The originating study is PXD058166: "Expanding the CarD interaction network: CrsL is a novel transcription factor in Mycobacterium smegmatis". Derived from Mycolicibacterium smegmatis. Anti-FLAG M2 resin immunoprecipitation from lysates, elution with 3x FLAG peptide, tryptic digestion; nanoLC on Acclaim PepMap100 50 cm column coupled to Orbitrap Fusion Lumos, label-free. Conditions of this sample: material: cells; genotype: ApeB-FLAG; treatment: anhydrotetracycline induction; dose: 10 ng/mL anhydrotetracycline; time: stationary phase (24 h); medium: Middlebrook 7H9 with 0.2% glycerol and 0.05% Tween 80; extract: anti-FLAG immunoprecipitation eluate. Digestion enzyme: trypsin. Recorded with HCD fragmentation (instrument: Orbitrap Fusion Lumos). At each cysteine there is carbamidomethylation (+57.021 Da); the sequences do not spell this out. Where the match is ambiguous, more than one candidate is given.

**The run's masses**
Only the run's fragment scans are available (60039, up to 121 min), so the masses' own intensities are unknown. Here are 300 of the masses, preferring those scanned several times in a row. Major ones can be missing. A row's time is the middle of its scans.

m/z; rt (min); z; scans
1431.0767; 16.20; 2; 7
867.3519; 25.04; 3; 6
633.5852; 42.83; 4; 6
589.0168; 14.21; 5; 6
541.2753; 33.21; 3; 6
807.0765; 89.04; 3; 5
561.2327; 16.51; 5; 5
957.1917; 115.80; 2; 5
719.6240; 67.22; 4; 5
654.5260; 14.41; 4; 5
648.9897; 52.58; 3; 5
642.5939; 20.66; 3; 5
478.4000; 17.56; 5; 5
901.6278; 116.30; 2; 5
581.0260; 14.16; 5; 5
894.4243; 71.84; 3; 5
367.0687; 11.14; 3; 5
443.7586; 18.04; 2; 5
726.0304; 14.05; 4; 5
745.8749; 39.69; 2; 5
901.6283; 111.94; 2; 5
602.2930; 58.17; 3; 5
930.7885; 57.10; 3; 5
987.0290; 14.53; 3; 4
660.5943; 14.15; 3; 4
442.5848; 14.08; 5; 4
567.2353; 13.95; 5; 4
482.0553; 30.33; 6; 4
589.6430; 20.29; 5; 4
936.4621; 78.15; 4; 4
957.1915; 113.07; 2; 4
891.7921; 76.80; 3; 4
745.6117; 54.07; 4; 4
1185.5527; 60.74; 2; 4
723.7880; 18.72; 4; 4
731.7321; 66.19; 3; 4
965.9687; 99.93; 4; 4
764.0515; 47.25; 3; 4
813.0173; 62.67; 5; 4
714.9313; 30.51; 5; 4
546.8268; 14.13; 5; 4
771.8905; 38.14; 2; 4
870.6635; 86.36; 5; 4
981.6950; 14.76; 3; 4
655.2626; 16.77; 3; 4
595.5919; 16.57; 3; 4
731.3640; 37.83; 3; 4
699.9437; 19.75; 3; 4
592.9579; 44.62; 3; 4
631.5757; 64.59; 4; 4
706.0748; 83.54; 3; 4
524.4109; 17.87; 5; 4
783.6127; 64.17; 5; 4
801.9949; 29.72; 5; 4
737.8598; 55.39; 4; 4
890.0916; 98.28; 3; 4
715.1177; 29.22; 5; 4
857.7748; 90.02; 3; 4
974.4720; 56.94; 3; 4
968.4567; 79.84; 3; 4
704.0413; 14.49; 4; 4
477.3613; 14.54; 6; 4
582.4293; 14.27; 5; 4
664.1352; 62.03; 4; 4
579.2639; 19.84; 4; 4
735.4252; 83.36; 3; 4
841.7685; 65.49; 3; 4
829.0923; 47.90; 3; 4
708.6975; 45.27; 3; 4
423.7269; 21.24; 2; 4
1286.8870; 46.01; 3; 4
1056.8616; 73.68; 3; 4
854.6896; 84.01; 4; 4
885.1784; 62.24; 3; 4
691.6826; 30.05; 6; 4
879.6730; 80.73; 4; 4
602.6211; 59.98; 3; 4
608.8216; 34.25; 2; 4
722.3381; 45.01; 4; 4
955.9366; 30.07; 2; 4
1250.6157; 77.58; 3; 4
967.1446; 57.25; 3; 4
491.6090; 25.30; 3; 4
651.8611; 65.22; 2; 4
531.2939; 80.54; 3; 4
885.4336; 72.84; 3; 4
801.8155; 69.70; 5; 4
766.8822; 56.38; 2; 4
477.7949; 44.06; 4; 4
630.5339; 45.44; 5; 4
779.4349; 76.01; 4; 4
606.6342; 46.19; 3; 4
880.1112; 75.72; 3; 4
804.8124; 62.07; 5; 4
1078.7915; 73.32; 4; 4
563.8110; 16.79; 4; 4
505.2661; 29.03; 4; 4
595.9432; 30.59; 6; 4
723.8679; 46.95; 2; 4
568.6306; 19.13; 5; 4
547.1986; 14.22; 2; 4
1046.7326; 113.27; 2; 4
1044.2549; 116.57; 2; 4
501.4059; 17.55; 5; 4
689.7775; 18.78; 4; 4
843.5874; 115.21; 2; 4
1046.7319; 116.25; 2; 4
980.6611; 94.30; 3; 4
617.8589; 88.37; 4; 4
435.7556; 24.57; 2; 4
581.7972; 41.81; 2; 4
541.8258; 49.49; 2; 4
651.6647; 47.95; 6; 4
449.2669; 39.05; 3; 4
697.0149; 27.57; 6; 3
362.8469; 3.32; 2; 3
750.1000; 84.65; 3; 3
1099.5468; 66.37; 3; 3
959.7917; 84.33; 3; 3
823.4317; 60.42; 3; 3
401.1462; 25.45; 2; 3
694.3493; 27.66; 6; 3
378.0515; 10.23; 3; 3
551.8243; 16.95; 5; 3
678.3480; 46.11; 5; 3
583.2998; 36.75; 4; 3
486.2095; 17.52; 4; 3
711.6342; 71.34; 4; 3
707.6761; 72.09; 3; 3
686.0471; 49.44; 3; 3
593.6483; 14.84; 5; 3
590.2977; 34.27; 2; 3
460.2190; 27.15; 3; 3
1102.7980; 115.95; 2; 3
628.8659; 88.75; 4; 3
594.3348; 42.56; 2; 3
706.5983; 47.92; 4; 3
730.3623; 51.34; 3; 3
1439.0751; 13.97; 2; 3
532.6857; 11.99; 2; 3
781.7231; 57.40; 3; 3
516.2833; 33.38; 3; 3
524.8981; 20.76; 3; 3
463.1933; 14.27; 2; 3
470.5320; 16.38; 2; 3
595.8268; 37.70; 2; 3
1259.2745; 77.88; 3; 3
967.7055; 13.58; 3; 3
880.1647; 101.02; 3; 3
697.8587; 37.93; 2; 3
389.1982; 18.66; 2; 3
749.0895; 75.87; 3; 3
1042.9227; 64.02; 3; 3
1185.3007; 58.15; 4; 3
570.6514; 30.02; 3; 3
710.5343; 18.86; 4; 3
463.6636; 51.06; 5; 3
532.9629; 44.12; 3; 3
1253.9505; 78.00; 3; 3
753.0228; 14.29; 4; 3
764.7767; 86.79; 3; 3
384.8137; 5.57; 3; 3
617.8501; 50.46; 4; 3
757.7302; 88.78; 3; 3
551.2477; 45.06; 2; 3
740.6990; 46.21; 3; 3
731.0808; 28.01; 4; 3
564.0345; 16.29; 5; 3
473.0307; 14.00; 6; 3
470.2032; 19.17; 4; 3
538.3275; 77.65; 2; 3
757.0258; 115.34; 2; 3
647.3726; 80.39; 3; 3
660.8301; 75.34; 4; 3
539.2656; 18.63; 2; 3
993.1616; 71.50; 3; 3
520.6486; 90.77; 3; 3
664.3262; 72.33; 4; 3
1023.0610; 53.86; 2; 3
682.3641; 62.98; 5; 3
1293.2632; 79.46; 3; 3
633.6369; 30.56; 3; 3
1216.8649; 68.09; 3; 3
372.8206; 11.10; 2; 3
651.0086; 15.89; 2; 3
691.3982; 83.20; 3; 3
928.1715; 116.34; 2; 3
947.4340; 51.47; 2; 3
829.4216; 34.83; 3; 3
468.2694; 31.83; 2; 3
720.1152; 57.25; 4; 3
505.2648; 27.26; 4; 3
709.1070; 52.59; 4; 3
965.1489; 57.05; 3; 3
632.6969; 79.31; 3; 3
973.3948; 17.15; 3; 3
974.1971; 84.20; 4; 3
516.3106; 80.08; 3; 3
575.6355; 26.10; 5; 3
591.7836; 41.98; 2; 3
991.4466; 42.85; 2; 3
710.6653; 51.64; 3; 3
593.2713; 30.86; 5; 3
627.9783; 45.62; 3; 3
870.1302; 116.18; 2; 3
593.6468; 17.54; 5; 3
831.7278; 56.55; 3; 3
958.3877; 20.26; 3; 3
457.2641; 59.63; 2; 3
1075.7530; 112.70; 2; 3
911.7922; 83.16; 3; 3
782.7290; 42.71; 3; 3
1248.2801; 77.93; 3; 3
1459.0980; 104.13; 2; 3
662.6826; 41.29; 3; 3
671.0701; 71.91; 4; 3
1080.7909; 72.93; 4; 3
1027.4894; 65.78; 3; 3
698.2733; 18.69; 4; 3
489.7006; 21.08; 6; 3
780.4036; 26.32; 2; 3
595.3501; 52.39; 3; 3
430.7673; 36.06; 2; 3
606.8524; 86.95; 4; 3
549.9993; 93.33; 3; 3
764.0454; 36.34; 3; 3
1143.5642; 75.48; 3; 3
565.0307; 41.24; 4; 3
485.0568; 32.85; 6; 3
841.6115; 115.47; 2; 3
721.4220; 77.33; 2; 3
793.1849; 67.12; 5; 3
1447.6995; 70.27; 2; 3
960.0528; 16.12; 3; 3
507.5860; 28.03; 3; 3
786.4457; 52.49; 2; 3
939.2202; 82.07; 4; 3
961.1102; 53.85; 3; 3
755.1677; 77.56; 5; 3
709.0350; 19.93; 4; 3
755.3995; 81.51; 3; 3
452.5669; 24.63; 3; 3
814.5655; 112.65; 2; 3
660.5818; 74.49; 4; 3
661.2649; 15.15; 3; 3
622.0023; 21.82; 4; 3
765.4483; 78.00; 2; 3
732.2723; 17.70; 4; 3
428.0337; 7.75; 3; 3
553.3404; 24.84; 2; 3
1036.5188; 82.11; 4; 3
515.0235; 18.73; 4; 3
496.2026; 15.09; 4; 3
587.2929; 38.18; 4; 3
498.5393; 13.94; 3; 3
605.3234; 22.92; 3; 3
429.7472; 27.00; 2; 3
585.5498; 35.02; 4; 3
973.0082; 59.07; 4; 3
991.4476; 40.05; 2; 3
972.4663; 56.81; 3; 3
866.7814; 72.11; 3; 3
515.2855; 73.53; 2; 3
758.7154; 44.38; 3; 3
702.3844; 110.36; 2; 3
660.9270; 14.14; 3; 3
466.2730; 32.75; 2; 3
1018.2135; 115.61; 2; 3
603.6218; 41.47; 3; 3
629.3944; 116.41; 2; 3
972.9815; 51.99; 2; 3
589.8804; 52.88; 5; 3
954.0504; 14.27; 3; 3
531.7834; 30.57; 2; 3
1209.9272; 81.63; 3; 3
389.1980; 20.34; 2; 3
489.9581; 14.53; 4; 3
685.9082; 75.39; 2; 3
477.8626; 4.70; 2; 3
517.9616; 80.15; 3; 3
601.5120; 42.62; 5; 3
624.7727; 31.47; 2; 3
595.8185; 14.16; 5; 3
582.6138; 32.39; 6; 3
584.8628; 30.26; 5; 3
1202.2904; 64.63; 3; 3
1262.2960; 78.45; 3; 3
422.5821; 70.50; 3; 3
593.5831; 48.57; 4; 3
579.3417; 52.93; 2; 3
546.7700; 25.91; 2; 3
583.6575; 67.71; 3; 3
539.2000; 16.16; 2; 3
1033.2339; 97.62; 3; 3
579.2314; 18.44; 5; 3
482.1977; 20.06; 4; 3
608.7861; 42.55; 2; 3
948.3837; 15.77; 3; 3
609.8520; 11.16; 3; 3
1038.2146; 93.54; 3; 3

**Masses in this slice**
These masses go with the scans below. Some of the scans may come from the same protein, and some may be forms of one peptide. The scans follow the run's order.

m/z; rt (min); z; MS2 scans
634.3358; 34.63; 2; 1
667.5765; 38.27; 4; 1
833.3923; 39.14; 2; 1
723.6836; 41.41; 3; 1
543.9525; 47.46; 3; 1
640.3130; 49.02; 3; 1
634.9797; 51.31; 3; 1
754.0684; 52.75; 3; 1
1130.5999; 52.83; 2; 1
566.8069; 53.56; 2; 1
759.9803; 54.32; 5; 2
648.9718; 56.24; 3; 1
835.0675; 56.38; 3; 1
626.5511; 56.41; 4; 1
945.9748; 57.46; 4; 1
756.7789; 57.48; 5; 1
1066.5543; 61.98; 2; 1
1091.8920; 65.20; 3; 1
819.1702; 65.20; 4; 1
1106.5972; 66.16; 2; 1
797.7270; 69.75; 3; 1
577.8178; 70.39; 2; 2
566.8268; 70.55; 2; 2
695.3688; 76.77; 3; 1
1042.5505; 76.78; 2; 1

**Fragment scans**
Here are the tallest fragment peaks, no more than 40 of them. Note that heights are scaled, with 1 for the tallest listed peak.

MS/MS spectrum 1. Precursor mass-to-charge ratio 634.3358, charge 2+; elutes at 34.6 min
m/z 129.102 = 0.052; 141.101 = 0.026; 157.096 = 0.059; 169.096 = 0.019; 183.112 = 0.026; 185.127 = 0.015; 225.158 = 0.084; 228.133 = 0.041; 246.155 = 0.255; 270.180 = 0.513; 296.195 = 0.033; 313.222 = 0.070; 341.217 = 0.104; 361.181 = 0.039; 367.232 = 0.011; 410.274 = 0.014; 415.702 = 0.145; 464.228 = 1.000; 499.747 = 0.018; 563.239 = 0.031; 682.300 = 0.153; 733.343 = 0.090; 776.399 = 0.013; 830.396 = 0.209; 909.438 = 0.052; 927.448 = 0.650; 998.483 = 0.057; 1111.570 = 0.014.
Suggested sequence: GVLAPPGISDDAR 99%
Protein: Secreted protein (MSMEG_4210, A0QZZ9)
What each peak is: 246.155 -> y2; 361.181 -> y3; 563.239 -> y5; 733.343 -> y7; 830.396 -> y8; 415.702 -> y8++; 927.448 -> y9; 464.228 -> y9++; 998.483 -> y10; 499.747 -> y10++; 1111.570 -> y11; 157.096 -> b2; 270.180 -> b3; 341.217 -> b4; 909.438 -> y9-H2O; 129.102 -> a2; 313.222 -> a4; 141.101 -> internal-AP-CO; 169.096 -> internal-AP; 185.127 -> internal-LA

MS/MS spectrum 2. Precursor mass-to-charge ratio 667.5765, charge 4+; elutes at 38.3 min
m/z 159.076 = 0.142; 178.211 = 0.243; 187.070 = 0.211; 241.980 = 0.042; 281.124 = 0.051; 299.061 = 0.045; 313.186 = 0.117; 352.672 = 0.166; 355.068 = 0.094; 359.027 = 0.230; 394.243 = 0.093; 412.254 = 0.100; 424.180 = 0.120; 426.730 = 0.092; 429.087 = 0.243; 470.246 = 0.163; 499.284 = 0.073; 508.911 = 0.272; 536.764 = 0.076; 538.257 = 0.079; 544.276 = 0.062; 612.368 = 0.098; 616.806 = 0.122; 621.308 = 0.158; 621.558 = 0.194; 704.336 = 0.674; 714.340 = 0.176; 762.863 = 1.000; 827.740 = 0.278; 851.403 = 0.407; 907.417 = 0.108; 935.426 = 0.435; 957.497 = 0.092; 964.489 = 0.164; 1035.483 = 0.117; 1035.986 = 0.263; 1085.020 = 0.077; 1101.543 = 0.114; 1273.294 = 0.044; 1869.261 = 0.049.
Suggested sequence: ADPSKVSIGGGSSPGGPDHLFPMETAR 90%
Protein: Secreted protein (MSMEG_4210, A0QZZ9)
What each peak is: 704.336 -> y6; 352.672 -> y6++; 851.403 -> y7; 964.489 -> y8; 1101.543 -> y9; 714.340 -> y13++; 762.863 -> y14++; 508.911 -> y14+++; 935.426 -> y19++; 1035.483 -> y21++; 1085.020 -> y22++; 827.740 -> y25+++; 187.070 -> b2; 159.076 -> a2; 313.186 -> internal-PSK; 412.254 -> internal-PSKV; 424.180 -> internal-PGGPD; 499.284 -> internal-PSKVS; 612.368 -> internal-PSKVSI; 1035.986 -> y21++ 13C

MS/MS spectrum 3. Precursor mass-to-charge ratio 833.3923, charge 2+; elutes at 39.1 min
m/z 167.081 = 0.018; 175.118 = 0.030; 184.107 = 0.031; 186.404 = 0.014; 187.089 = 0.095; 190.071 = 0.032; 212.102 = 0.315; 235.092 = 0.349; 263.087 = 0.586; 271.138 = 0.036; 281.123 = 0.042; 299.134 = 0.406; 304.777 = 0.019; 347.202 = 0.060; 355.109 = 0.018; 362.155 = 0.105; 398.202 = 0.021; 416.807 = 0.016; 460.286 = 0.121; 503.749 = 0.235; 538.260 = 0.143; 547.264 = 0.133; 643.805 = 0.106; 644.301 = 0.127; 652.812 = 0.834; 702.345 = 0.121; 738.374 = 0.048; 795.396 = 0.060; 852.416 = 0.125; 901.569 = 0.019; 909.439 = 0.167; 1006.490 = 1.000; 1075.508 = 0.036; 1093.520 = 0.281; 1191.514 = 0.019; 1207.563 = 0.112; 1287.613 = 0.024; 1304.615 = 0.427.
Suggested sequence: MMVPNSPGGGYDLTAR 99%
Protein: Secreted protein (MSMEG_4210, A0QZZ9)
What each peak is: 175.118 -> y1; 347.202 -> y3; 460.286 -> y4; 738.374 -> y6; 795.396 -> y7; 852.416 -> y8; 909.439 -> y9; 1006.490 -> y10; 503.749 -> y10++; 1093.520 -> y11; 547.264 -> y11++; 1207.563 -> y12; 1304.615 -> y13; 652.812 -> y13++; 702.345 -> y14++; 263.087 -> b2; 362.155 -> b3; 1075.508 -> y11-H2O; 538.260 -> y11-H2O++; 643.805 -> y13-H2O++; 644.301 -> y13-NH3++; 235.092 -> a2; 184.107 -> internal-PN-CO; 212.102 -> internal-PN; 281.123 -> internal-PNS-H2O; 299.134 -> internal-PNS; 398.202 -> internal-VPNS

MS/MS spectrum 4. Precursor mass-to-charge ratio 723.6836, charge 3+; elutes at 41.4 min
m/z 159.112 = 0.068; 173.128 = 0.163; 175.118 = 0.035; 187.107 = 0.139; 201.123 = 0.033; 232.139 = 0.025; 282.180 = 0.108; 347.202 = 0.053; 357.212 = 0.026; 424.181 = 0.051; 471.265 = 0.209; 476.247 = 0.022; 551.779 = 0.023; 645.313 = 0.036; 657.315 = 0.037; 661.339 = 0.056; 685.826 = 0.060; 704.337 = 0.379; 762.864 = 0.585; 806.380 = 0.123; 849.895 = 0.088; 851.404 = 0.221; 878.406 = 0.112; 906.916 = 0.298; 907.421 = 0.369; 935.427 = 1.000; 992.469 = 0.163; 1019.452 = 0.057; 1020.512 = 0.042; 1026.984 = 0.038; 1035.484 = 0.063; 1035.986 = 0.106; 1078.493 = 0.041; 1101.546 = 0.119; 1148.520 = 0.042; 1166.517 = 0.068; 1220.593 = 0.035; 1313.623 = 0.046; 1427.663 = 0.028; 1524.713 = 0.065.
Compared with scan 2, this peptide measures about 498.25 Da lighter. The peaks in common include that scan's y6, y7, y9, y14++, y19++ and y21++.
Suggested sequence: VSIGGGSSPGGPDHLFPMETAR 99%
Protein: Secreted protein (MSMEG_4210, A0QZZ9)
What each peak is: 175.118 -> y1; 347.202 -> y3; 476.247 -> y4; 704.337 -> y6; 851.404 -> y7; 1101.546 -> y9; 1313.623 -> y11; 657.315 -> y11++; 685.826 -> y12++; 1427.663 -> y13; 1524.713 -> y14; 762.864 -> y14++; 806.380 -> y15++; 849.895 -> y16++; 878.406 -> y17++; 906.916 -> y18++; 935.427 -> y19++; 1035.484 -> y21++; 187.107 -> b2; 357.212 -> b4; 645.313 -> b8; 282.180 -> b3-H2O; 159.112 -> a2; 173.128 -> internal-SI-CO; 201.123 -> internal-SI; 424.181 -> internal-PGGPD; 907.421 -> y18++ 13C; 1035.986 -> y21++ 13C

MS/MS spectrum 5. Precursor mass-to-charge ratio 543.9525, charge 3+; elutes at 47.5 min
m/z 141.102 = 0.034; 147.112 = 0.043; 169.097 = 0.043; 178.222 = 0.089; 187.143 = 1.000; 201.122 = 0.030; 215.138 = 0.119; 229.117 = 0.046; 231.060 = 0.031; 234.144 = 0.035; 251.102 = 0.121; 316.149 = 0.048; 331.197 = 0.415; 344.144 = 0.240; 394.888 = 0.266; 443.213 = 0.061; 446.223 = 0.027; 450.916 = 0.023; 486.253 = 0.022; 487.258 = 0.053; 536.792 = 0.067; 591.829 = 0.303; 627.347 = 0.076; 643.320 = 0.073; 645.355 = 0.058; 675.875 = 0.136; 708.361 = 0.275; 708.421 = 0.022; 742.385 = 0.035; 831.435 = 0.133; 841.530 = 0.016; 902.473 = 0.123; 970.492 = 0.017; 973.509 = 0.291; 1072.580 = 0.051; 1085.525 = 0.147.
Suggested sequence: TIDDLVAAWKADPSK 99%
Protein: Secreted protein (MSMEG_4210, A0QZZ9)
What each peak is: 147.112 -> y1; 234.144 -> y2; 331.197 -> y3; 446.223 -> y4; 645.355 -> y6; 831.435 -> y7; 902.473 -> y8; 973.509 -> y9; 487.258 -> y9++; 1072.580 -> y10; 536.792 -> y10++; 708.361 -> y13++; 215.138 -> b2; 627.347 -> y6-H2O; 187.143 -> a2; 201.122 -> internal-ID-CO; 229.117 -> internal-ID; 231.060 -> internal-DD; 344.144 -> internal-IDD; 443.213 -> internal-DDLV

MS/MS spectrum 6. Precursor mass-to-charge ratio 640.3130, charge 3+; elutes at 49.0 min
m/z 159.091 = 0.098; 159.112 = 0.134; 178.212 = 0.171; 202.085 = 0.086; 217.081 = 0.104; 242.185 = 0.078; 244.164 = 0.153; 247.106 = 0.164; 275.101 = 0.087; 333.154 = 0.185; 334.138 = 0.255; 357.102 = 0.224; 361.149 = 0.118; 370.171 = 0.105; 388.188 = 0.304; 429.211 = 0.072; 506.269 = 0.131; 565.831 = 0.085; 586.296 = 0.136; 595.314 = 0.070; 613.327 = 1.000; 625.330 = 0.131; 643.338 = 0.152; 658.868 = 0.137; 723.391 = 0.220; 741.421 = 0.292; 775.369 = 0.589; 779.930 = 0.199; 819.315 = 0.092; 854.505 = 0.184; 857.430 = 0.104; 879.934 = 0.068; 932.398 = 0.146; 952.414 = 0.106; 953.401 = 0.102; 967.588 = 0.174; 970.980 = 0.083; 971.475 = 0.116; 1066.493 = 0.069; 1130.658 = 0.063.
Suggested sequence: M(ox)VEEQEGILVPGDSPFR 90%
Protein: Secreted protein (MSMEG_4210, A0QZZ9)
What each peak is: 506.269 -> y4; 775.369 -> y7; 388.188 -> y7++; 247.106 -> b2; 819.315 -> b7; 932.398 -> b8; 429.211 -> y8-NH3++

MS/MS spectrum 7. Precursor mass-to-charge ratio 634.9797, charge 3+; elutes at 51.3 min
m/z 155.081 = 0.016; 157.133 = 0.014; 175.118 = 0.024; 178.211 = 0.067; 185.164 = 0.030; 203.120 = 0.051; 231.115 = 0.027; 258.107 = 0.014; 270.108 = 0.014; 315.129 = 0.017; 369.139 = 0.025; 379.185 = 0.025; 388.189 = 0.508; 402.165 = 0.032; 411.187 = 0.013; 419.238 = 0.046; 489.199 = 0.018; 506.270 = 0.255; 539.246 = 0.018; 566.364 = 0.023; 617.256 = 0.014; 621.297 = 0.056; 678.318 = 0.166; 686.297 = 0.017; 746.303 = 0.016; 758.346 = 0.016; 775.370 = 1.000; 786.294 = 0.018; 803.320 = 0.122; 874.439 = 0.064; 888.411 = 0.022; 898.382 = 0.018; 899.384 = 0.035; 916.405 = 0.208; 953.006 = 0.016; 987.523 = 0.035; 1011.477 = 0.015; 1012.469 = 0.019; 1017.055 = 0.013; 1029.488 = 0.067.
Against scan 6, this peptide measures about 16.00 Da lighter. Shared peaks include scan 6's y4, y7 and y7++. Moved by the same mass: that scan's b7 to 803.320, b8 to 916.405.
Suggested sequence: MVEEQEGILVPGDSPFR 99%
Protein: Secreted protein (MSMEG_4210, A0QZZ9)
What each peak is: 175.118 -> y1; 419.238 -> y3; 506.270 -> y4; 621.297 -> y5; 678.318 -> y6; 775.370 -> y7; 388.189 -> y7++; 874.439 -> y8; 987.523 -> y9; 231.115 -> b2; 489.199 -> b4; 617.256 -> b5; 746.303 -> b6; 803.320 -> b7; 916.405 -> b8; 1029.488 -> b9; 758.346 -> y7-NH3; 379.185 -> y7-H2O++; 786.294 -> b7-NH3; 899.384 -> b8-NH3; 1011.477 -> b9-H2O; 1012.469 -> b9-NH3; 203.120 -> a2; 888.411 -> a8; 155.081 -> internal-PG; 258.107 -> internal-EQ; 270.108 -> internal-PGD; 315.129 -> internal-QEG

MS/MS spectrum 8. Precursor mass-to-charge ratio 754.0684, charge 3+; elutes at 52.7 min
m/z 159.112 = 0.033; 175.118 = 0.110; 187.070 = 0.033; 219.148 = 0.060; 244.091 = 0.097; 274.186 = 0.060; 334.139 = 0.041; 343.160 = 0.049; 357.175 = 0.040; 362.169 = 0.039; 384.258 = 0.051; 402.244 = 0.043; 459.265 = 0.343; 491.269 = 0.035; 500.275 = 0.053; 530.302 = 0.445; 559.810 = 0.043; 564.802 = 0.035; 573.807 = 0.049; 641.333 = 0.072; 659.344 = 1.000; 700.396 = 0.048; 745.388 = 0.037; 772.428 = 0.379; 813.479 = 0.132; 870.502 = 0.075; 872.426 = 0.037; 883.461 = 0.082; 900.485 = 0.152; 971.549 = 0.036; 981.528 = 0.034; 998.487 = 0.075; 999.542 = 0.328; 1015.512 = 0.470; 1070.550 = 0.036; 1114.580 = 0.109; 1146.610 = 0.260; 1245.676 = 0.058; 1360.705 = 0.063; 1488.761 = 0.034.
Suggested sequence: KIAAGTTGLGEFVDQIEAGQVR 99%
Protein: Secreted protein (MSMEG_4210, A0QZZ9)
What each peak is: 175.118 -> y1; 274.186 -> y2; 402.244 -> y3; 459.265 -> y4; 530.302 -> y5; 659.344 -> y6; 772.428 -> y7; 900.485 -> y8; 1015.512 -> y9; 1114.580 -> y10; 384.258 -> b4; 700.396 -> b8; 813.479 -> b9; 870.502 -> b10; 999.542 -> b11; 500.275 -> b11++; 1146.610 -> b12; 573.807 -> b12++; 1245.676 -> b13; 1360.705 -> b14; 1488.761 -> b15; 641.333 -> y6-H2O; 883.461 -> y8-NH3; 998.487 -> y9-NH3; 981.528 -> b11-H2O; 491.269 -> b11-H2O++; 564.802 -> b12-H2O++; 971.549 -> a11; 187.070 -> internal-GE; 244.091 -> internal-DQ; 334.139 -> internal-GEF; 343.160 -> internal-VDQ; 357.175 -> internal-DQI; 362.169 -> internal-FVD

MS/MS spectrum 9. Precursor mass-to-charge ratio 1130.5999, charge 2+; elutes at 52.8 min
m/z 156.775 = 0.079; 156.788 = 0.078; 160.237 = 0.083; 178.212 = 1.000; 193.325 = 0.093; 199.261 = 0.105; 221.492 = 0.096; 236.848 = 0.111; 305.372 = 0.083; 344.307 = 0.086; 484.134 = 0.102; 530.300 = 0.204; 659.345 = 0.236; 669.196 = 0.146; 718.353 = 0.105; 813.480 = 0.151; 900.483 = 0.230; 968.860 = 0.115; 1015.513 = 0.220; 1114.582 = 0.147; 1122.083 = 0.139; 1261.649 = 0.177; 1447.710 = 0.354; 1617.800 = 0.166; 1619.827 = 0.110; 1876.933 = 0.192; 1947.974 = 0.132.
The same neutral mass as scan 8, in a different charge state and at about the same time. The peaks in common include that scan's b9, y5, y6, y8, y9 and y10.
Suggested sequence: KIAAGTTGLGEFVDQIEAGQVR 90%
Protein: Secreted protein (MSMEG_4210, A0QZZ9)
What each peak is: 530.300 -> y5; 659.345 -> y6; 900.483 -> y8; 1015.513 -> y9; 1114.582 -> y10; 1261.649 -> y11; 1447.710 -> y13; 1876.933 -> y18; 1947.974 -> y19; 813.480 -> b9; 1122.083 -> precursor-NH3++

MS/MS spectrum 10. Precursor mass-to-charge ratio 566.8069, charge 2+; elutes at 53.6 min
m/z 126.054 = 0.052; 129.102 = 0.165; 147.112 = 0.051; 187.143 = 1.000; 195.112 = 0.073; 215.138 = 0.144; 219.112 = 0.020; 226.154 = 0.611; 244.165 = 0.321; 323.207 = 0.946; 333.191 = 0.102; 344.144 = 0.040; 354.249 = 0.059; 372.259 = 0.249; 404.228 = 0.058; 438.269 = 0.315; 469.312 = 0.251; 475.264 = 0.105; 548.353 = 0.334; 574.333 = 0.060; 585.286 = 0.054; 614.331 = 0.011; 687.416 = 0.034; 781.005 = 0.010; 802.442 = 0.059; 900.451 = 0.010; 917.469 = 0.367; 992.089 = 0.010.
Suggested sequence: TIDDLVAAWK isolated at M+1 99%
Protein: Secreted protein (MSMEG_4210, A0QZZ9)
What each peak is: 147.112 -> y1; 333.191 -> y2; 404.228 -> y3; 475.264 -> y4; 574.333 -> y5; 687.416 -> y6; 802.442 -> y7; 917.469 -> y8; 215.138 -> b2; 129.102 -> y1-H2O; 187.143 -> a2; 344.144 -> internal-IDD

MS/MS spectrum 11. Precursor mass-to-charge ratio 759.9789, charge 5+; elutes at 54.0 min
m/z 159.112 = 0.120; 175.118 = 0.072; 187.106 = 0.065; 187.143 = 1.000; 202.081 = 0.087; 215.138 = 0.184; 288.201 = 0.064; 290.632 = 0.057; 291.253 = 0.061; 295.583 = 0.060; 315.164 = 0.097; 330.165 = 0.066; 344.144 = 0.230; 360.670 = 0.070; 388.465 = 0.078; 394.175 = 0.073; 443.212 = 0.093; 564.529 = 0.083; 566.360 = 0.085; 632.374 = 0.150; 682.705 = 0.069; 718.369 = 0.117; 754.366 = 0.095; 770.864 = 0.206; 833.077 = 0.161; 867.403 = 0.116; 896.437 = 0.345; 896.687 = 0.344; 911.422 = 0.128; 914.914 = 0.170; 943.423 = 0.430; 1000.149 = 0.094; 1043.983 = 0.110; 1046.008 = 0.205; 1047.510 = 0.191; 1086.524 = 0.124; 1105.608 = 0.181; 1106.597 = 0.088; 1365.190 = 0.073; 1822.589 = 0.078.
Suggested sequence: TIDDLVAAWKADPSKVSIGGGSSPGGPDHLFPM(ox)ETAR 90%
Protein: Secreted protein (MSMEG_4210, A0QZZ9)
What each peak is: 175.118 -> y1; 360.670 -> y6++; 867.403 -> y7; 770.864 -> y14++; 914.914 -> y18++; 943.423 -> y19++; 833.077 -> y25+++; 215.138 -> b2; 330.165 -> b3; 911.422 -> y19-CH4SO++; 187.143 -> a2; 159.112 -> internal-VS-CO; 187.106 -> internal-VS; 202.081 -> internal-GGS; 315.164 -> internal-KAD; 344.144 -> internal-IDD; 443.212 -> internal-DDLV

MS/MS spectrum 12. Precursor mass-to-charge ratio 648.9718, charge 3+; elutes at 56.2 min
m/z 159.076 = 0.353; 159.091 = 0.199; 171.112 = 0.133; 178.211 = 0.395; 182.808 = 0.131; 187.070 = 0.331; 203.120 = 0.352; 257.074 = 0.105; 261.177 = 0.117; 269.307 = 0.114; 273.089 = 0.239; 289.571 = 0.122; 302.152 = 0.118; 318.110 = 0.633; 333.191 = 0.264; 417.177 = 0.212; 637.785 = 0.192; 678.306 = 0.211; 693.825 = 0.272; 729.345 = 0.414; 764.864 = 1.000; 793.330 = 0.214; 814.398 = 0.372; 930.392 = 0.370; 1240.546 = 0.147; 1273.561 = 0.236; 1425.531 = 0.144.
Suggested sequence: DAMVAALTELHDTDEWK 99%
Protein: Secreted protein (MSMEG_4210, A0QZZ9)
What each peak is: 333.191 -> y2; 678.306 -> y5; 793.330 -> y6; 930.392 -> y7; 1273.561 -> y10; 693.825 -> y11++; 729.345 -> y12++; 764.864 -> y13++; 814.398 -> y14++; 187.070 -> b2; 318.110 -> b3; 417.177 -> b4; 159.076 -> a2; 171.112 -> internal-VA; 302.152 -> internal-AMV; 159.091 -> imm. W

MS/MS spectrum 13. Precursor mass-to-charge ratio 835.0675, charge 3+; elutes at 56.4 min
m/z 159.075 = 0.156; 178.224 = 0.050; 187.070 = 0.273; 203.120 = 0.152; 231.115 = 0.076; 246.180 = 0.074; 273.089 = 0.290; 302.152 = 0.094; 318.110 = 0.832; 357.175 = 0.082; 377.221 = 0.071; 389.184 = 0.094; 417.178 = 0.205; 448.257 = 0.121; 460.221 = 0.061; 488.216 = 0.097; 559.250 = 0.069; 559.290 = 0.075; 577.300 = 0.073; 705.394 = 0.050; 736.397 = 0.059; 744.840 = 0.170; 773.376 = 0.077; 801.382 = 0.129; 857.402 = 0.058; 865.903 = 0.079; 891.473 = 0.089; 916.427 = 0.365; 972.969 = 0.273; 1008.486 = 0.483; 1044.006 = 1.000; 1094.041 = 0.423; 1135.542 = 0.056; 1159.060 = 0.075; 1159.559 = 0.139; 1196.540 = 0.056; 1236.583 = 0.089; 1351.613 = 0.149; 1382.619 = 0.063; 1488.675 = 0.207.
Relative to scan 12, the neutral mass is about 558.29 Da heavier. Recurring here: scan 12's b2, b3 and b4. Shifted by that mass, divided by the ion's charge: scan 12's y2 to 891.473 (y7 here), y5 to 1236.583 (y10 here), y6 to 1351.613 (y11 here), y7 to 1488.675 (y12 here), y11++ to 972.969 (y16++ here).
Suggested sequence: DAMVAALTELHDTDEWKEAMVK 99%
Protein: Secreted protein (MSMEG_4210, A0QZZ9)
What each peak is: 246.180 -> y2; 377.221 -> y3; 448.257 -> y4; 577.300 -> y5; 705.394 -> y6; 891.473 -> y7; 1135.542 -> y9; 1236.583 -> y10; 1351.613 -> y11; 1488.675 -> y12; 744.840 -> y12++; 801.382 -> y13++; 865.903 -> y14++; 916.427 -> y15++; 972.969 -> y16++; 1008.486 -> y17++; 1044.006 -> y18++; 1159.060 -> y20++; 187.070 -> b2; 318.110 -> b3; 417.178 -> b4; 488.216 -> b5; 559.250 -> b6; 773.376 -> b8; 559.290 -> y5-H2O; 159.075 -> a2; 389.184 -> a4; 460.221 -> a5; 203.120 -> internal-MV-CO; 231.115 -> internal-MV; 302.152 -> internal-AMV; 1159.559 -> y20++ 13C

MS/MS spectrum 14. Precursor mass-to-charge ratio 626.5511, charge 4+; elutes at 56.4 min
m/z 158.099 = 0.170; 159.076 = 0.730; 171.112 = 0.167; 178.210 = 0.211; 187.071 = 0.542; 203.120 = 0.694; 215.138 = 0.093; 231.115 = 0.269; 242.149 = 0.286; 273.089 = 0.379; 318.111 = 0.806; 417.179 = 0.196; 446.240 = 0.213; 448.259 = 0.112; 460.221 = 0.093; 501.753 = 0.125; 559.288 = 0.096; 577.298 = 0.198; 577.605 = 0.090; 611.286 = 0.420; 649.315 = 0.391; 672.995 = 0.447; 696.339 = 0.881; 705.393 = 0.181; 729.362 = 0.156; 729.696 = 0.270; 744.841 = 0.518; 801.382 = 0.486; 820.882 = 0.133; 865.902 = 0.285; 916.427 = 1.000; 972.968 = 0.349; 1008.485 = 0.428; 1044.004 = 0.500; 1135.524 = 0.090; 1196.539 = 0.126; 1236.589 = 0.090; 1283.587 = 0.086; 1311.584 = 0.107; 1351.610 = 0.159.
The same neutral mass as scan 13, at another charge and at about the same time. Recurring here: scan 13's y11, y12++, y13++, y14++, y15++, y16++, y17++ and y18++.
Suggested sequence: DAMVAALTELHDTDEWKEAMVK 99%
Protein: Secreted protein (MSMEG_4210, A0QZZ9)
What each peak is: 448.259 -> y4; 577.298 -> y5; 705.393 -> y6; 446.240 -> y7++; 1236.589 -> y10; 1351.610 -> y11; 744.841 -> y12++; 801.382 -> y13++; 865.902 -> y14++; 577.605 -> y14+++; 916.427 -> y15++; 611.286 -> y15+++; 972.968 -> y16++; 1008.485 -> y17++; 1044.004 -> y18++; 696.339 -> y18+++; 729.362 -> y19+++; 187.071 -> b2; 318.111 -> b3; 417.179 -> b4; 559.288 -> y5-H2O; 501.753 -> y8-H2O++; 159.076 -> a2; 171.112 -> internal-VA; 203.120 -> internal-MV-CO; 215.138 -> internal-LT; 231.115 -> internal-MV; 242.149 -> internal-VAA; 460.221 -> internal-KEAM; 729.696 -> y19+++ 13C

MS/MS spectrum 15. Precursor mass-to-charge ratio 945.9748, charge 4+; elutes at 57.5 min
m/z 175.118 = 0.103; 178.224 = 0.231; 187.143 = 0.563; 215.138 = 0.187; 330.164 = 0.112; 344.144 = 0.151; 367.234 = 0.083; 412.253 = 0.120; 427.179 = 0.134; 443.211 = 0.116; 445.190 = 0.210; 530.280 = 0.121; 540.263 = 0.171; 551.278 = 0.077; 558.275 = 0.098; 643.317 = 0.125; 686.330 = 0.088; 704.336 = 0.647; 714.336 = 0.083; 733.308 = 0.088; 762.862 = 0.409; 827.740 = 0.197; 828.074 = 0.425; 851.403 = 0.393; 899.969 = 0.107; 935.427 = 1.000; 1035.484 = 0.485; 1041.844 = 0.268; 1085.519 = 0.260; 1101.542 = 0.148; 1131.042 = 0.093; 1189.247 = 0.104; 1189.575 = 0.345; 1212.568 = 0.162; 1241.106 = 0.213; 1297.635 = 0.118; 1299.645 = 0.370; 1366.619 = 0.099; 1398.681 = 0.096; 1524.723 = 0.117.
Suggested sequence: TIDDLVAAWKADPSKVSIGGGSSPGGPDHLFPMETAR isolated at M+1 90%
Protein: Secreted protein (MSMEG_4210, A0QZZ9)
What each peak is: 175.118 -> y1; 704.336 -> y6; 851.403 -> y7; 1101.542 -> y9; 551.278 -> y9++; 714.336 -> y13++; 1524.723 -> y14; 762.862 -> y14++; 935.427 -> y19++; 1035.484 -> y21++; 1241.106 -> y25++; 827.740 -> y25+++; 1041.844 -> y31+++; 1189.247 -> y35+++; 215.138 -> b2; 330.164 -> b3; 445.190 -> b4; 558.275 -> b5; 1299.645 -> b12; 686.330 -> y6-H2O; 427.179 -> b4-H2O; 540.263 -> b5-H2O; 187.143 -> a2; 530.280 -> a5; 344.144 -> internal-IDD; 412.253 -> internal-PSKV; 443.211 -> internal-DDLV; 828.074 -> y25+++ 13C; 1189.575 -> y35+++ 13C

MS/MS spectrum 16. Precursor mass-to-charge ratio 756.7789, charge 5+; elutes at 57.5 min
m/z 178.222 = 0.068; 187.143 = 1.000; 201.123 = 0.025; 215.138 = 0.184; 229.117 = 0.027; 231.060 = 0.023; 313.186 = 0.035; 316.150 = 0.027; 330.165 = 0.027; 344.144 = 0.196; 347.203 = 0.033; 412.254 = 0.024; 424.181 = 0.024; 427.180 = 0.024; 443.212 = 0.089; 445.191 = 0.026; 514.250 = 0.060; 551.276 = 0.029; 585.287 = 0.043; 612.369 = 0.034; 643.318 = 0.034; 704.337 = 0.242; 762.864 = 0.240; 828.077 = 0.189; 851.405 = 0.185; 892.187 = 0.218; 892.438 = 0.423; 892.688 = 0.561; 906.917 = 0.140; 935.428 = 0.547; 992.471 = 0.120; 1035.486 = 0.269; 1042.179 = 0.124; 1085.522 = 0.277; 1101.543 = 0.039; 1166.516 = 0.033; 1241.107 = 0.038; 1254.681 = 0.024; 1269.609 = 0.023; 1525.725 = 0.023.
Compared with scan 11, this peptide measures about 16.00 Da lighter. Shared peaks include scan 11's b2 and b3. Shifted by that mass, divided by the ion's charge: scan 11's y7 to 851.405, y14++ to 762.864, y18++ to 906.917, y19++ to 935.428.
Suggested sequence: TIDDLVAAWKADPSKVSIGGGSSPGGPDHLFPMETAR 90%
Protein: Secreted protein (MSMEG_4210, A0QZZ9)
What each peak is: 347.203 -> y3; 704.337 -> y6; 851.405 -> y7; 1101.543 -> y9; 551.276 -> y9++; 762.864 -> y14++; 906.917 -> y18++; 935.428 -> y19++; 1035.486 -> y21++; 1241.107 -> y25++; 215.138 -> b2; 330.165 -> b3; 445.191 -> b4; 427.180 -> b4-H2O; 187.143 -> a2; 201.123 -> internal-SI; 229.117 -> internal-ID; 231.060 -> internal-DD; 313.186 -> internal-PSK; 344.144 -> internal-IDD; 412.254 -> internal-PSKV; 424.181 -> internal-PGGPD; 443.212 -> internal-DDLV; 612.369 -> internal-PSKVSI

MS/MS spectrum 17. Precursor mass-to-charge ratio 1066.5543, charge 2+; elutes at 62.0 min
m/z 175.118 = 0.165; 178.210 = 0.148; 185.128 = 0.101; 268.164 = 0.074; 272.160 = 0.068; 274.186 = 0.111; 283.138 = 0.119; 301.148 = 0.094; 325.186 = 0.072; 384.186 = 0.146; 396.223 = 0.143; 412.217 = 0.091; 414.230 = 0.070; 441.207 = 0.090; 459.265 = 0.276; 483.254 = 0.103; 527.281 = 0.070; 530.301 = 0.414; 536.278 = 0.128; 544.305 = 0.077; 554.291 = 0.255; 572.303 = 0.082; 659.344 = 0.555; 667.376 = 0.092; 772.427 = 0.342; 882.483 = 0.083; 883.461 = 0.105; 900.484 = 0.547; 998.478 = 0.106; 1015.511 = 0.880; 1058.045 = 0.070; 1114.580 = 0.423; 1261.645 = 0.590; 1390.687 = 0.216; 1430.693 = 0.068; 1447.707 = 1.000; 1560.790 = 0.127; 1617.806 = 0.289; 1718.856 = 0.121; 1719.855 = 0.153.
Against scan 8, the neutral mass is about 128.09 Da lighter. The peaks in common include that scan's y2, y4, y5, y6, y7, y8, y9 and y10. Moved by the same mass: that scan's b8 to 572.303 (b7 here).
Suggested sequence: IAAGTTGLGEFVDQIEAGQVR 99%
Protein: Secreted protein (MSMEG_4210, A0QZZ9)
What each peak is: 175.118 -> y1; 274.186 -> y2; 459.265 -> y4; 530.301 -> y5; 659.344 -> y6; 772.427 -> y7; 900.484 -> y8; 1015.511 -> y9; 1114.580 -> y10; 1261.645 -> y11; 1390.687 -> y12; 1447.707 -> y13; 1560.790 -> y14; 1617.806 -> y15; 1718.856 -> y16; 185.128 -> b2; 414.230 -> b5; 572.303 -> b7; 883.461 -> y8-NH3; 998.478 -> y9-NH3; 1430.693 -> y13-NH3; 396.223 -> b5-H2O; 554.291 -> b7-H2O; 667.376 -> b8-H2O; 544.305 -> a7; 272.160 -> internal-TGL; 301.148 -> internal-AAGT; 1719.855 -> y16 13C

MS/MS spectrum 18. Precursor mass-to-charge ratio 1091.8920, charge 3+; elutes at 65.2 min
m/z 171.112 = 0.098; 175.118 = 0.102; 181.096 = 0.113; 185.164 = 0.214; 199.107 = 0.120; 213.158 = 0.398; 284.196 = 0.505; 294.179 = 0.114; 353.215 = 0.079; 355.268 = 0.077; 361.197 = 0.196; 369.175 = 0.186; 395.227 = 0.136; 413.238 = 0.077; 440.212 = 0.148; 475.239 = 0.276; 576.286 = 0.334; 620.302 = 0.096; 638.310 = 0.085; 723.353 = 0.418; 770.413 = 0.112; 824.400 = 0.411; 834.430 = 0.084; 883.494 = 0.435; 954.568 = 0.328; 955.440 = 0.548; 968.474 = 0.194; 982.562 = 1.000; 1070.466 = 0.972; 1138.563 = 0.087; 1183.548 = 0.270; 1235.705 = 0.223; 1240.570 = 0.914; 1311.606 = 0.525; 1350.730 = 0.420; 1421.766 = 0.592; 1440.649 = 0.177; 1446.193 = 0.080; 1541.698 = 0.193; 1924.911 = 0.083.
Suggested sequence: VLAVSGAERVPGVDAPTLTEAGIDMTFTNWR 99%
Protein: Secreted protein (MSMEG_4210, A0QZZ9)
What each peak is: 175.118 -> y1; 361.197 -> y2; 475.239 -> y3; 576.286 -> y4; 723.353 -> y5; 824.400 -> y6; 955.440 -> y7; 1070.466 -> y8; 1183.548 -> y9; 1240.570 -> y10; 1311.606 -> y11; 1440.649 -> y12; 1541.698 -> y13; 1446.193 -> y27++; 213.158 -> b2; 284.196 -> b3; 883.494 -> b9; 982.562 -> b10; 1235.705 -> b13; 1350.730 -> b14; 1421.766 -> b15; 185.164 -> a2; 954.568 -> a10; 171.112 -> internal-AV; 181.096 -> internal-PT-H2O; 199.107 -> internal-PT; 353.215 -> internal-VPGV; 369.175 -> internal-PGVD; 413.238 -> internal-PTLT; 440.212 -> internal-PGVDA

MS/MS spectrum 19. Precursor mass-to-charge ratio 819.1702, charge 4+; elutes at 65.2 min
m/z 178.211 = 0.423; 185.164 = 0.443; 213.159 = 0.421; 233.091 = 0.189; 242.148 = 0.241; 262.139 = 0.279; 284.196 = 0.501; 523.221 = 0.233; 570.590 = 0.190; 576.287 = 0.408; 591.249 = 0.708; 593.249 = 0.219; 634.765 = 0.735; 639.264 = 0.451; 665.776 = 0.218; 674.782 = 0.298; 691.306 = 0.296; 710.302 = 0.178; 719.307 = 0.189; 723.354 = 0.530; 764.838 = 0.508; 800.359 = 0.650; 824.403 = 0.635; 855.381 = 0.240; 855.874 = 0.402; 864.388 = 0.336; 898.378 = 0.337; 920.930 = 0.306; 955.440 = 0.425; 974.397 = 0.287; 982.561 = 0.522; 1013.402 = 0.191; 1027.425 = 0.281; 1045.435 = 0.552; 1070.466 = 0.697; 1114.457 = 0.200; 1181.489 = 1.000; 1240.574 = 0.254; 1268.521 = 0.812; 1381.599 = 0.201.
Same neutral mass as scan 18, in a different charge state and at about the same time. Recurring here: that scan's b3, b10, y4, y5, y6, y7, y8 and y10.
Suggested sequence: VLAVSGAERVPGVDAPTLTEAGIDMTFTNWR 90%
Protein: Secreted protein (MSMEG_4210, A0QZZ9)
What each peak is: 576.287 -> y4; 723.354 -> y5; 824.403 -> y6; 955.440 -> y7; 1070.466 -> y8; 1240.574 -> y10; 213.159 -> b2; 284.196 -> b3; 982.561 -> b10; 185.164 -> a2; 242.148 -> internal-AGI

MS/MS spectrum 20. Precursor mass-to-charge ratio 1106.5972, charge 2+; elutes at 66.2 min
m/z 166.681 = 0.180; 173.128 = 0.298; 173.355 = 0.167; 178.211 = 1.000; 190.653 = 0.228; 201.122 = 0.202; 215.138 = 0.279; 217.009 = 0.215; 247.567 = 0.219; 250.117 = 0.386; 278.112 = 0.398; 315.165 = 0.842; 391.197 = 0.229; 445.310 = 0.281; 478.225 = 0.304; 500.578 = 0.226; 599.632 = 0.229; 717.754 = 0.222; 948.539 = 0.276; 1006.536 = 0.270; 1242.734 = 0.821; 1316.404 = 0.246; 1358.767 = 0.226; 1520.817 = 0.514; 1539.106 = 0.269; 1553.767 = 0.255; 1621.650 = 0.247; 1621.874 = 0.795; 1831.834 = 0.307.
Suggested sequence: TVNYITYDGGGDLLTALLGKK 90%
Protein: Secreted protein (MSMEG_4210, A0QZZ9)
What each peak is: 445.310 -> y4; 1242.734 -> y13; 1520.817 -> y15; 1621.874 -> y16; 1006.536 -> y19++; 201.122 -> b2; 315.165 -> b3; 478.225 -> b4; 173.128 -> a2; 215.138 -> internal-IT; 250.117 -> internal-NY-CO; 278.112 -> internal-NY; 391.197 -> internal-NYI

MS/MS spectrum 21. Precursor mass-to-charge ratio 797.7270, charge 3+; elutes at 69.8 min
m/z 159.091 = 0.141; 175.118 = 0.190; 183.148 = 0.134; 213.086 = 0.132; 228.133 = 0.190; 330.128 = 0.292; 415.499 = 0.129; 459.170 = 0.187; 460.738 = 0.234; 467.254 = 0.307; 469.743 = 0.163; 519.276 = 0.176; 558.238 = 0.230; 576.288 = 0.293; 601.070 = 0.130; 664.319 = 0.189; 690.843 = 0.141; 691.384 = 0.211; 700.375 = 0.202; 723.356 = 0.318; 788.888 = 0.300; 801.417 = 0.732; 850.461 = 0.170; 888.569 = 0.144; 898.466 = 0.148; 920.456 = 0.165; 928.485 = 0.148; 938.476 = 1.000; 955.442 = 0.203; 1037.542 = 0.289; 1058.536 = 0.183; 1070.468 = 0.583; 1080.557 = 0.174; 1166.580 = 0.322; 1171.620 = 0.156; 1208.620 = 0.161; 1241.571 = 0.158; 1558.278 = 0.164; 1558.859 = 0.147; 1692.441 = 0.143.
Compared with scan 19, the neutral mass is about 882.49 Da lighter. Recurring here: that scan's y4, y5, y7 and y8.
Suggested sequence: VPGVDAPTLTEAGIDMTFTNWR 90%
Protein: Secreted protein (MSMEG_4210, A0QZZ9)
What each peak is: 175.118 -> y1; 576.288 -> y4; 723.356 -> y5; 955.442 -> y7; 1070.468 -> y8; 850.461 -> b9; 1080.557 -> b11; 1208.620 -> b13; 159.091 -> imm. W

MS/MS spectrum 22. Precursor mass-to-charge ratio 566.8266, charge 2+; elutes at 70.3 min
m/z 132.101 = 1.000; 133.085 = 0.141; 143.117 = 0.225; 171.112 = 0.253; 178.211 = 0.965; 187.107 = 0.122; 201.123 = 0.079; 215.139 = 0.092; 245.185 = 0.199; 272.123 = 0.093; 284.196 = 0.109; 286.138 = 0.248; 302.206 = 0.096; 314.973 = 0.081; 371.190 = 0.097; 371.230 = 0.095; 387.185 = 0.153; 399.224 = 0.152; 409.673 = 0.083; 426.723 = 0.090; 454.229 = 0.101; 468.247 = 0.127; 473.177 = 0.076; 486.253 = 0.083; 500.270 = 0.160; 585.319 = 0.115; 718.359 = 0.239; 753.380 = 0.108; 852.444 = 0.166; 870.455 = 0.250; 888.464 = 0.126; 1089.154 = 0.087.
Suggested sequence: VSTTLTDLGLL 99%
Protein: Secreted protein (MSMEG_4210, A0QZZ9)
What each peak is: 132.101 -> y1; 245.185 -> y2; 302.206 -> y3; 187.107 -> b2; 718.359 -> b7; 888.464 -> b9; 284.196 -> y3-H2O; 371.190 -> b4-H2O; 585.319 -> b6-H2O; 870.455 -> b9-H2O; 286.138 -> internal-DLG; 387.185 -> internal-TDLG; 399.224 -> internal-DLGL

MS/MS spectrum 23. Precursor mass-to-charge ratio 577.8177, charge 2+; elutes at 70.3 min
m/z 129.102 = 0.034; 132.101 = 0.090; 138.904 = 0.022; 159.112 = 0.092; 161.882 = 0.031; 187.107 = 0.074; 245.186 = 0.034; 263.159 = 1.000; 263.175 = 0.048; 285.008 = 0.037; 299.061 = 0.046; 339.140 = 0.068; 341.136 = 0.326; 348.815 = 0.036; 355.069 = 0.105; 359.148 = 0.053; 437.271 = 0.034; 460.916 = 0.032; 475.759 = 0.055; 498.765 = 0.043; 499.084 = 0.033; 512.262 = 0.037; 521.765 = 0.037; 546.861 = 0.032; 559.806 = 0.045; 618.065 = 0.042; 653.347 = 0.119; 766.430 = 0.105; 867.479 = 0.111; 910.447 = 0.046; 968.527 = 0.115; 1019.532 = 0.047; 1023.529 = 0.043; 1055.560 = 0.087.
Against scan 22, the neutral mass is about 21.98 Da heavier. Recurring here: scan 22's b2, y1 and y2. Moved by the same mass: scan 22's b9 to 910.447.
Suggested sequence: VSTTLTDLGLL with a sodium ion in place of a proton (+21.982 Da) (unlocalised) 90%
Protein: Secreted protein (MSMEG_4210, A0QZZ9)
What each peak is: 132.101 -> y1; 245.186 -> y2; 653.347 -> y6; 766.430 -> y7; 867.479 -> y8; 968.527 -> y9; 1055.560 -> y10; 187.107 -> b2; 910.447 -> b9; 1023.529 -> b10; 159.112 -> a2

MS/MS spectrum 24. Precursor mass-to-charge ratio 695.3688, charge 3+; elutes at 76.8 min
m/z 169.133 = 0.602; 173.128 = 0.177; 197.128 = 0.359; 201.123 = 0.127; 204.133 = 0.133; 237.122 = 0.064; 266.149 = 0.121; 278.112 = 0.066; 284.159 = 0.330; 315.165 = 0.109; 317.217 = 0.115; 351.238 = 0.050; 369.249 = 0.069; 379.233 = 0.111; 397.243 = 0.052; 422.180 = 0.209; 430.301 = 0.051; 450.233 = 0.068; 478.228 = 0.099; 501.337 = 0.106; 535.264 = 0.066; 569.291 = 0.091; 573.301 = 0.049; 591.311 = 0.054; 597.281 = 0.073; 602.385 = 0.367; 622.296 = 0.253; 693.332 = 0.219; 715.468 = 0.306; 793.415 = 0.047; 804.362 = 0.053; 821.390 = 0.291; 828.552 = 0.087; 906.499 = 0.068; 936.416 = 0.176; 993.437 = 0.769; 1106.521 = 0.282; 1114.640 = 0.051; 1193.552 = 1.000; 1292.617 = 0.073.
Against scan 20, this peptide measures about 128.10 Da lighter. The peaks in common include scan 20's b2, b3 and b4. Moved by the same mass: that scan's y4 to 317.217 (y3 here), y13 to 1114.640 (y12 here).
Suggested sequence: TVNYITYDGGGDLLTALLGK 99%
Protein: Secreted protein (MSMEG_4210, A0QZZ9)
What each peak is: 204.133 -> y2; 317.217 -> y3; 430.301 -> y4; 501.337 -> y5; 602.385 -> y6; 715.468 -> y7; 828.552 -> y8; 1114.640 -> y12; 201.123 -> b2; 315.165 -> b3; 478.228 -> b4; 591.311 -> b5; 573.301 -> b5-H2O; 173.128 -> a2; 450.233 -> a4

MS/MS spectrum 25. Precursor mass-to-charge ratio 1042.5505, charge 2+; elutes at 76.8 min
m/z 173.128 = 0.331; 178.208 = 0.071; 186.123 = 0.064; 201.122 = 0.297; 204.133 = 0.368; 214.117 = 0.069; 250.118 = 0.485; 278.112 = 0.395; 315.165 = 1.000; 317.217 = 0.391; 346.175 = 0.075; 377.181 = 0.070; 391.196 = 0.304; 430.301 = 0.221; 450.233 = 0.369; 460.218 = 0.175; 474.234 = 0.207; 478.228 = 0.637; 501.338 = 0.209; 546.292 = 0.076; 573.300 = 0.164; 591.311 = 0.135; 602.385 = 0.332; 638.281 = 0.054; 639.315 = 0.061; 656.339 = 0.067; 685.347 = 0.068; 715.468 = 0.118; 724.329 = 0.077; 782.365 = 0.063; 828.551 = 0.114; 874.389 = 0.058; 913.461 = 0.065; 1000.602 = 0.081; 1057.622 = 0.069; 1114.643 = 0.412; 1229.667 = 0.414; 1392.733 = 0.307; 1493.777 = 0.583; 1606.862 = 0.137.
Same neutral mass as scan 24, at another charge and at about the same time. The peaks in common include scan 24's y2, y3, y4, y5, y6, y7, y8 and y12.
Suggested sequence: TVNYITYDGGGDLLTALLGK 99%
Protein: Secreted protein (MSMEG_4210, A0QZZ9)
What each peak is: 204.133 -> y2; 317.217 -> y3; 430.301 -> y4; 501.338 -> y5; 602.385 -> y6; 715.468 -> y7; 828.551 -> y8; 1000.602 -> y10; 1057.622 -> y11; 1114.643 -> y12; 1229.667 -> y13; 1392.733 -> y14; 1493.777 -> y15; 1606.862 -> y16; 201.122 -> b2; 315.165 -> b3; 478.228 -> b4; 591.311 -> b5; 186.123 -> y2-H2O; 460.218 -> b4-H2O; 573.300 -> b5-H2O; 173.128 -> a2; 450.233 -> a4; 214.117 -> internal-VN; 250.118 -> internal-NY-CO; 278.112 -> internal-NY; 377.181 -> internal-VNY; 391.196 -> internal-NYI

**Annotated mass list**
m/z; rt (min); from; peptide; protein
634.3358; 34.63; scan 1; GVLAPPGISDDAR; Secreted protein (A0QZZ9)
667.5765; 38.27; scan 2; ADPSKVSIGGGSSPGGPDHLFPMETAR; Secreted protein (A0QZZ9)
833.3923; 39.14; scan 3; MMVPNSPGGGYDLTAR; Secreted protein (A0QZZ9)
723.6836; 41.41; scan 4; VSIGGGSSPGGPDHLFPMETAR; Secreted protein (A0QZZ9)
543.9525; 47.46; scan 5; TIDDLVAAWKADPSK; Secreted protein (A0QZZ9)
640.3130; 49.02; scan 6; M(ox)VEEQEGILVPGDSPFR; Secreted protein (A0QZZ9)
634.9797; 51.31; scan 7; MVEEQEGILVPGDSPFR; Secreted protein (A0QZZ9)
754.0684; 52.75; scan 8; KIAAGTTGLGEFVDQIEAGQVR; Secreted protein (A0QZZ9)
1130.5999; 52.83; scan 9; KIAAGTTGLGEFVDQIEAGQVR; Secreted protein (A0QZZ9)
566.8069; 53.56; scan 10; TIDDLVAAWK isolated at M+1; Secreted protein (A0QZZ9)
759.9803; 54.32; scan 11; TIDDLVAAWKADPSKVSIGGGSSPGGPDHLFPM(ox)ETAR; Secreted protein (A0QZZ9)
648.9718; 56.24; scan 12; DAMVAALTELHDTDEWK; Secreted protein (A0QZZ9)
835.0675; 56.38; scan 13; DAMVAALTELHDTDEWKEAMVK; Secreted protein (A0QZZ9)
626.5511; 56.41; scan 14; DAMVAALTELHDTDEWKEAMVK; Secreted protein (A0QZZ9)
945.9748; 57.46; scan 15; TIDDLVAAWKADPSKVSIGGGSSPGGPDHLFPMETAR isolated at M+1; Secreted protein (A0QZZ9)
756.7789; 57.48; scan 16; TIDDLVAAWKADPSKVSIGGGSSPGGPDHLFPMETAR; Secreted protein (A0QZZ9)
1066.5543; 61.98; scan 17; IAAGTTGLGEFVDQIEAGQVR; Secreted protein (A0QZZ9)
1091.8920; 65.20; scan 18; VLAVSGAERVPGVDAPTLTEAGIDMTFTNWR; Secreted protein (A0QZZ9)
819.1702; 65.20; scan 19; VLAVSGAERVPGVDAPTLTEAGIDMTFTNWR; Secreted protein (A0QZZ9)
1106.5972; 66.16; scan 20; TVNYITYDGGGDLLTALLGKK; Secreted protein (A0QZZ9)
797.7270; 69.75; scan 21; VPGVDAPTLTEAGIDMTFTNWR; Secreted protein (A0QZZ9)
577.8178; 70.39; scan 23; VSTTLTDLGLL + a sodium ion in place of a proton (+21.982 Da) (site open); Secreted protein (A0QZZ9)
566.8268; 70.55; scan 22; VSTTLTDLGLL; Secreted protein (A0QZZ9)
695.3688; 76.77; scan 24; TVNYITYDGGGDLLTALLGK; Secreted protein (A0QZZ9)
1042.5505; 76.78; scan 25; TVNYITYDGGGDLLTALLGK; Secreted protein (A0QZZ9)

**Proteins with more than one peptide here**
- Scans 1, 2, 3, 4, 5, 6, 7, 8, 9, 10, 11, 12, 13, 14, 15, 16, 17, 18, 19, 20, 21, 22, 23, 24 and 25: 17 peptides of Secreted protein (MSMEG_4210, A0QZZ9). These scans cover residues 39-54, 125-178, 186-293 and 317-327 of its 327 residues.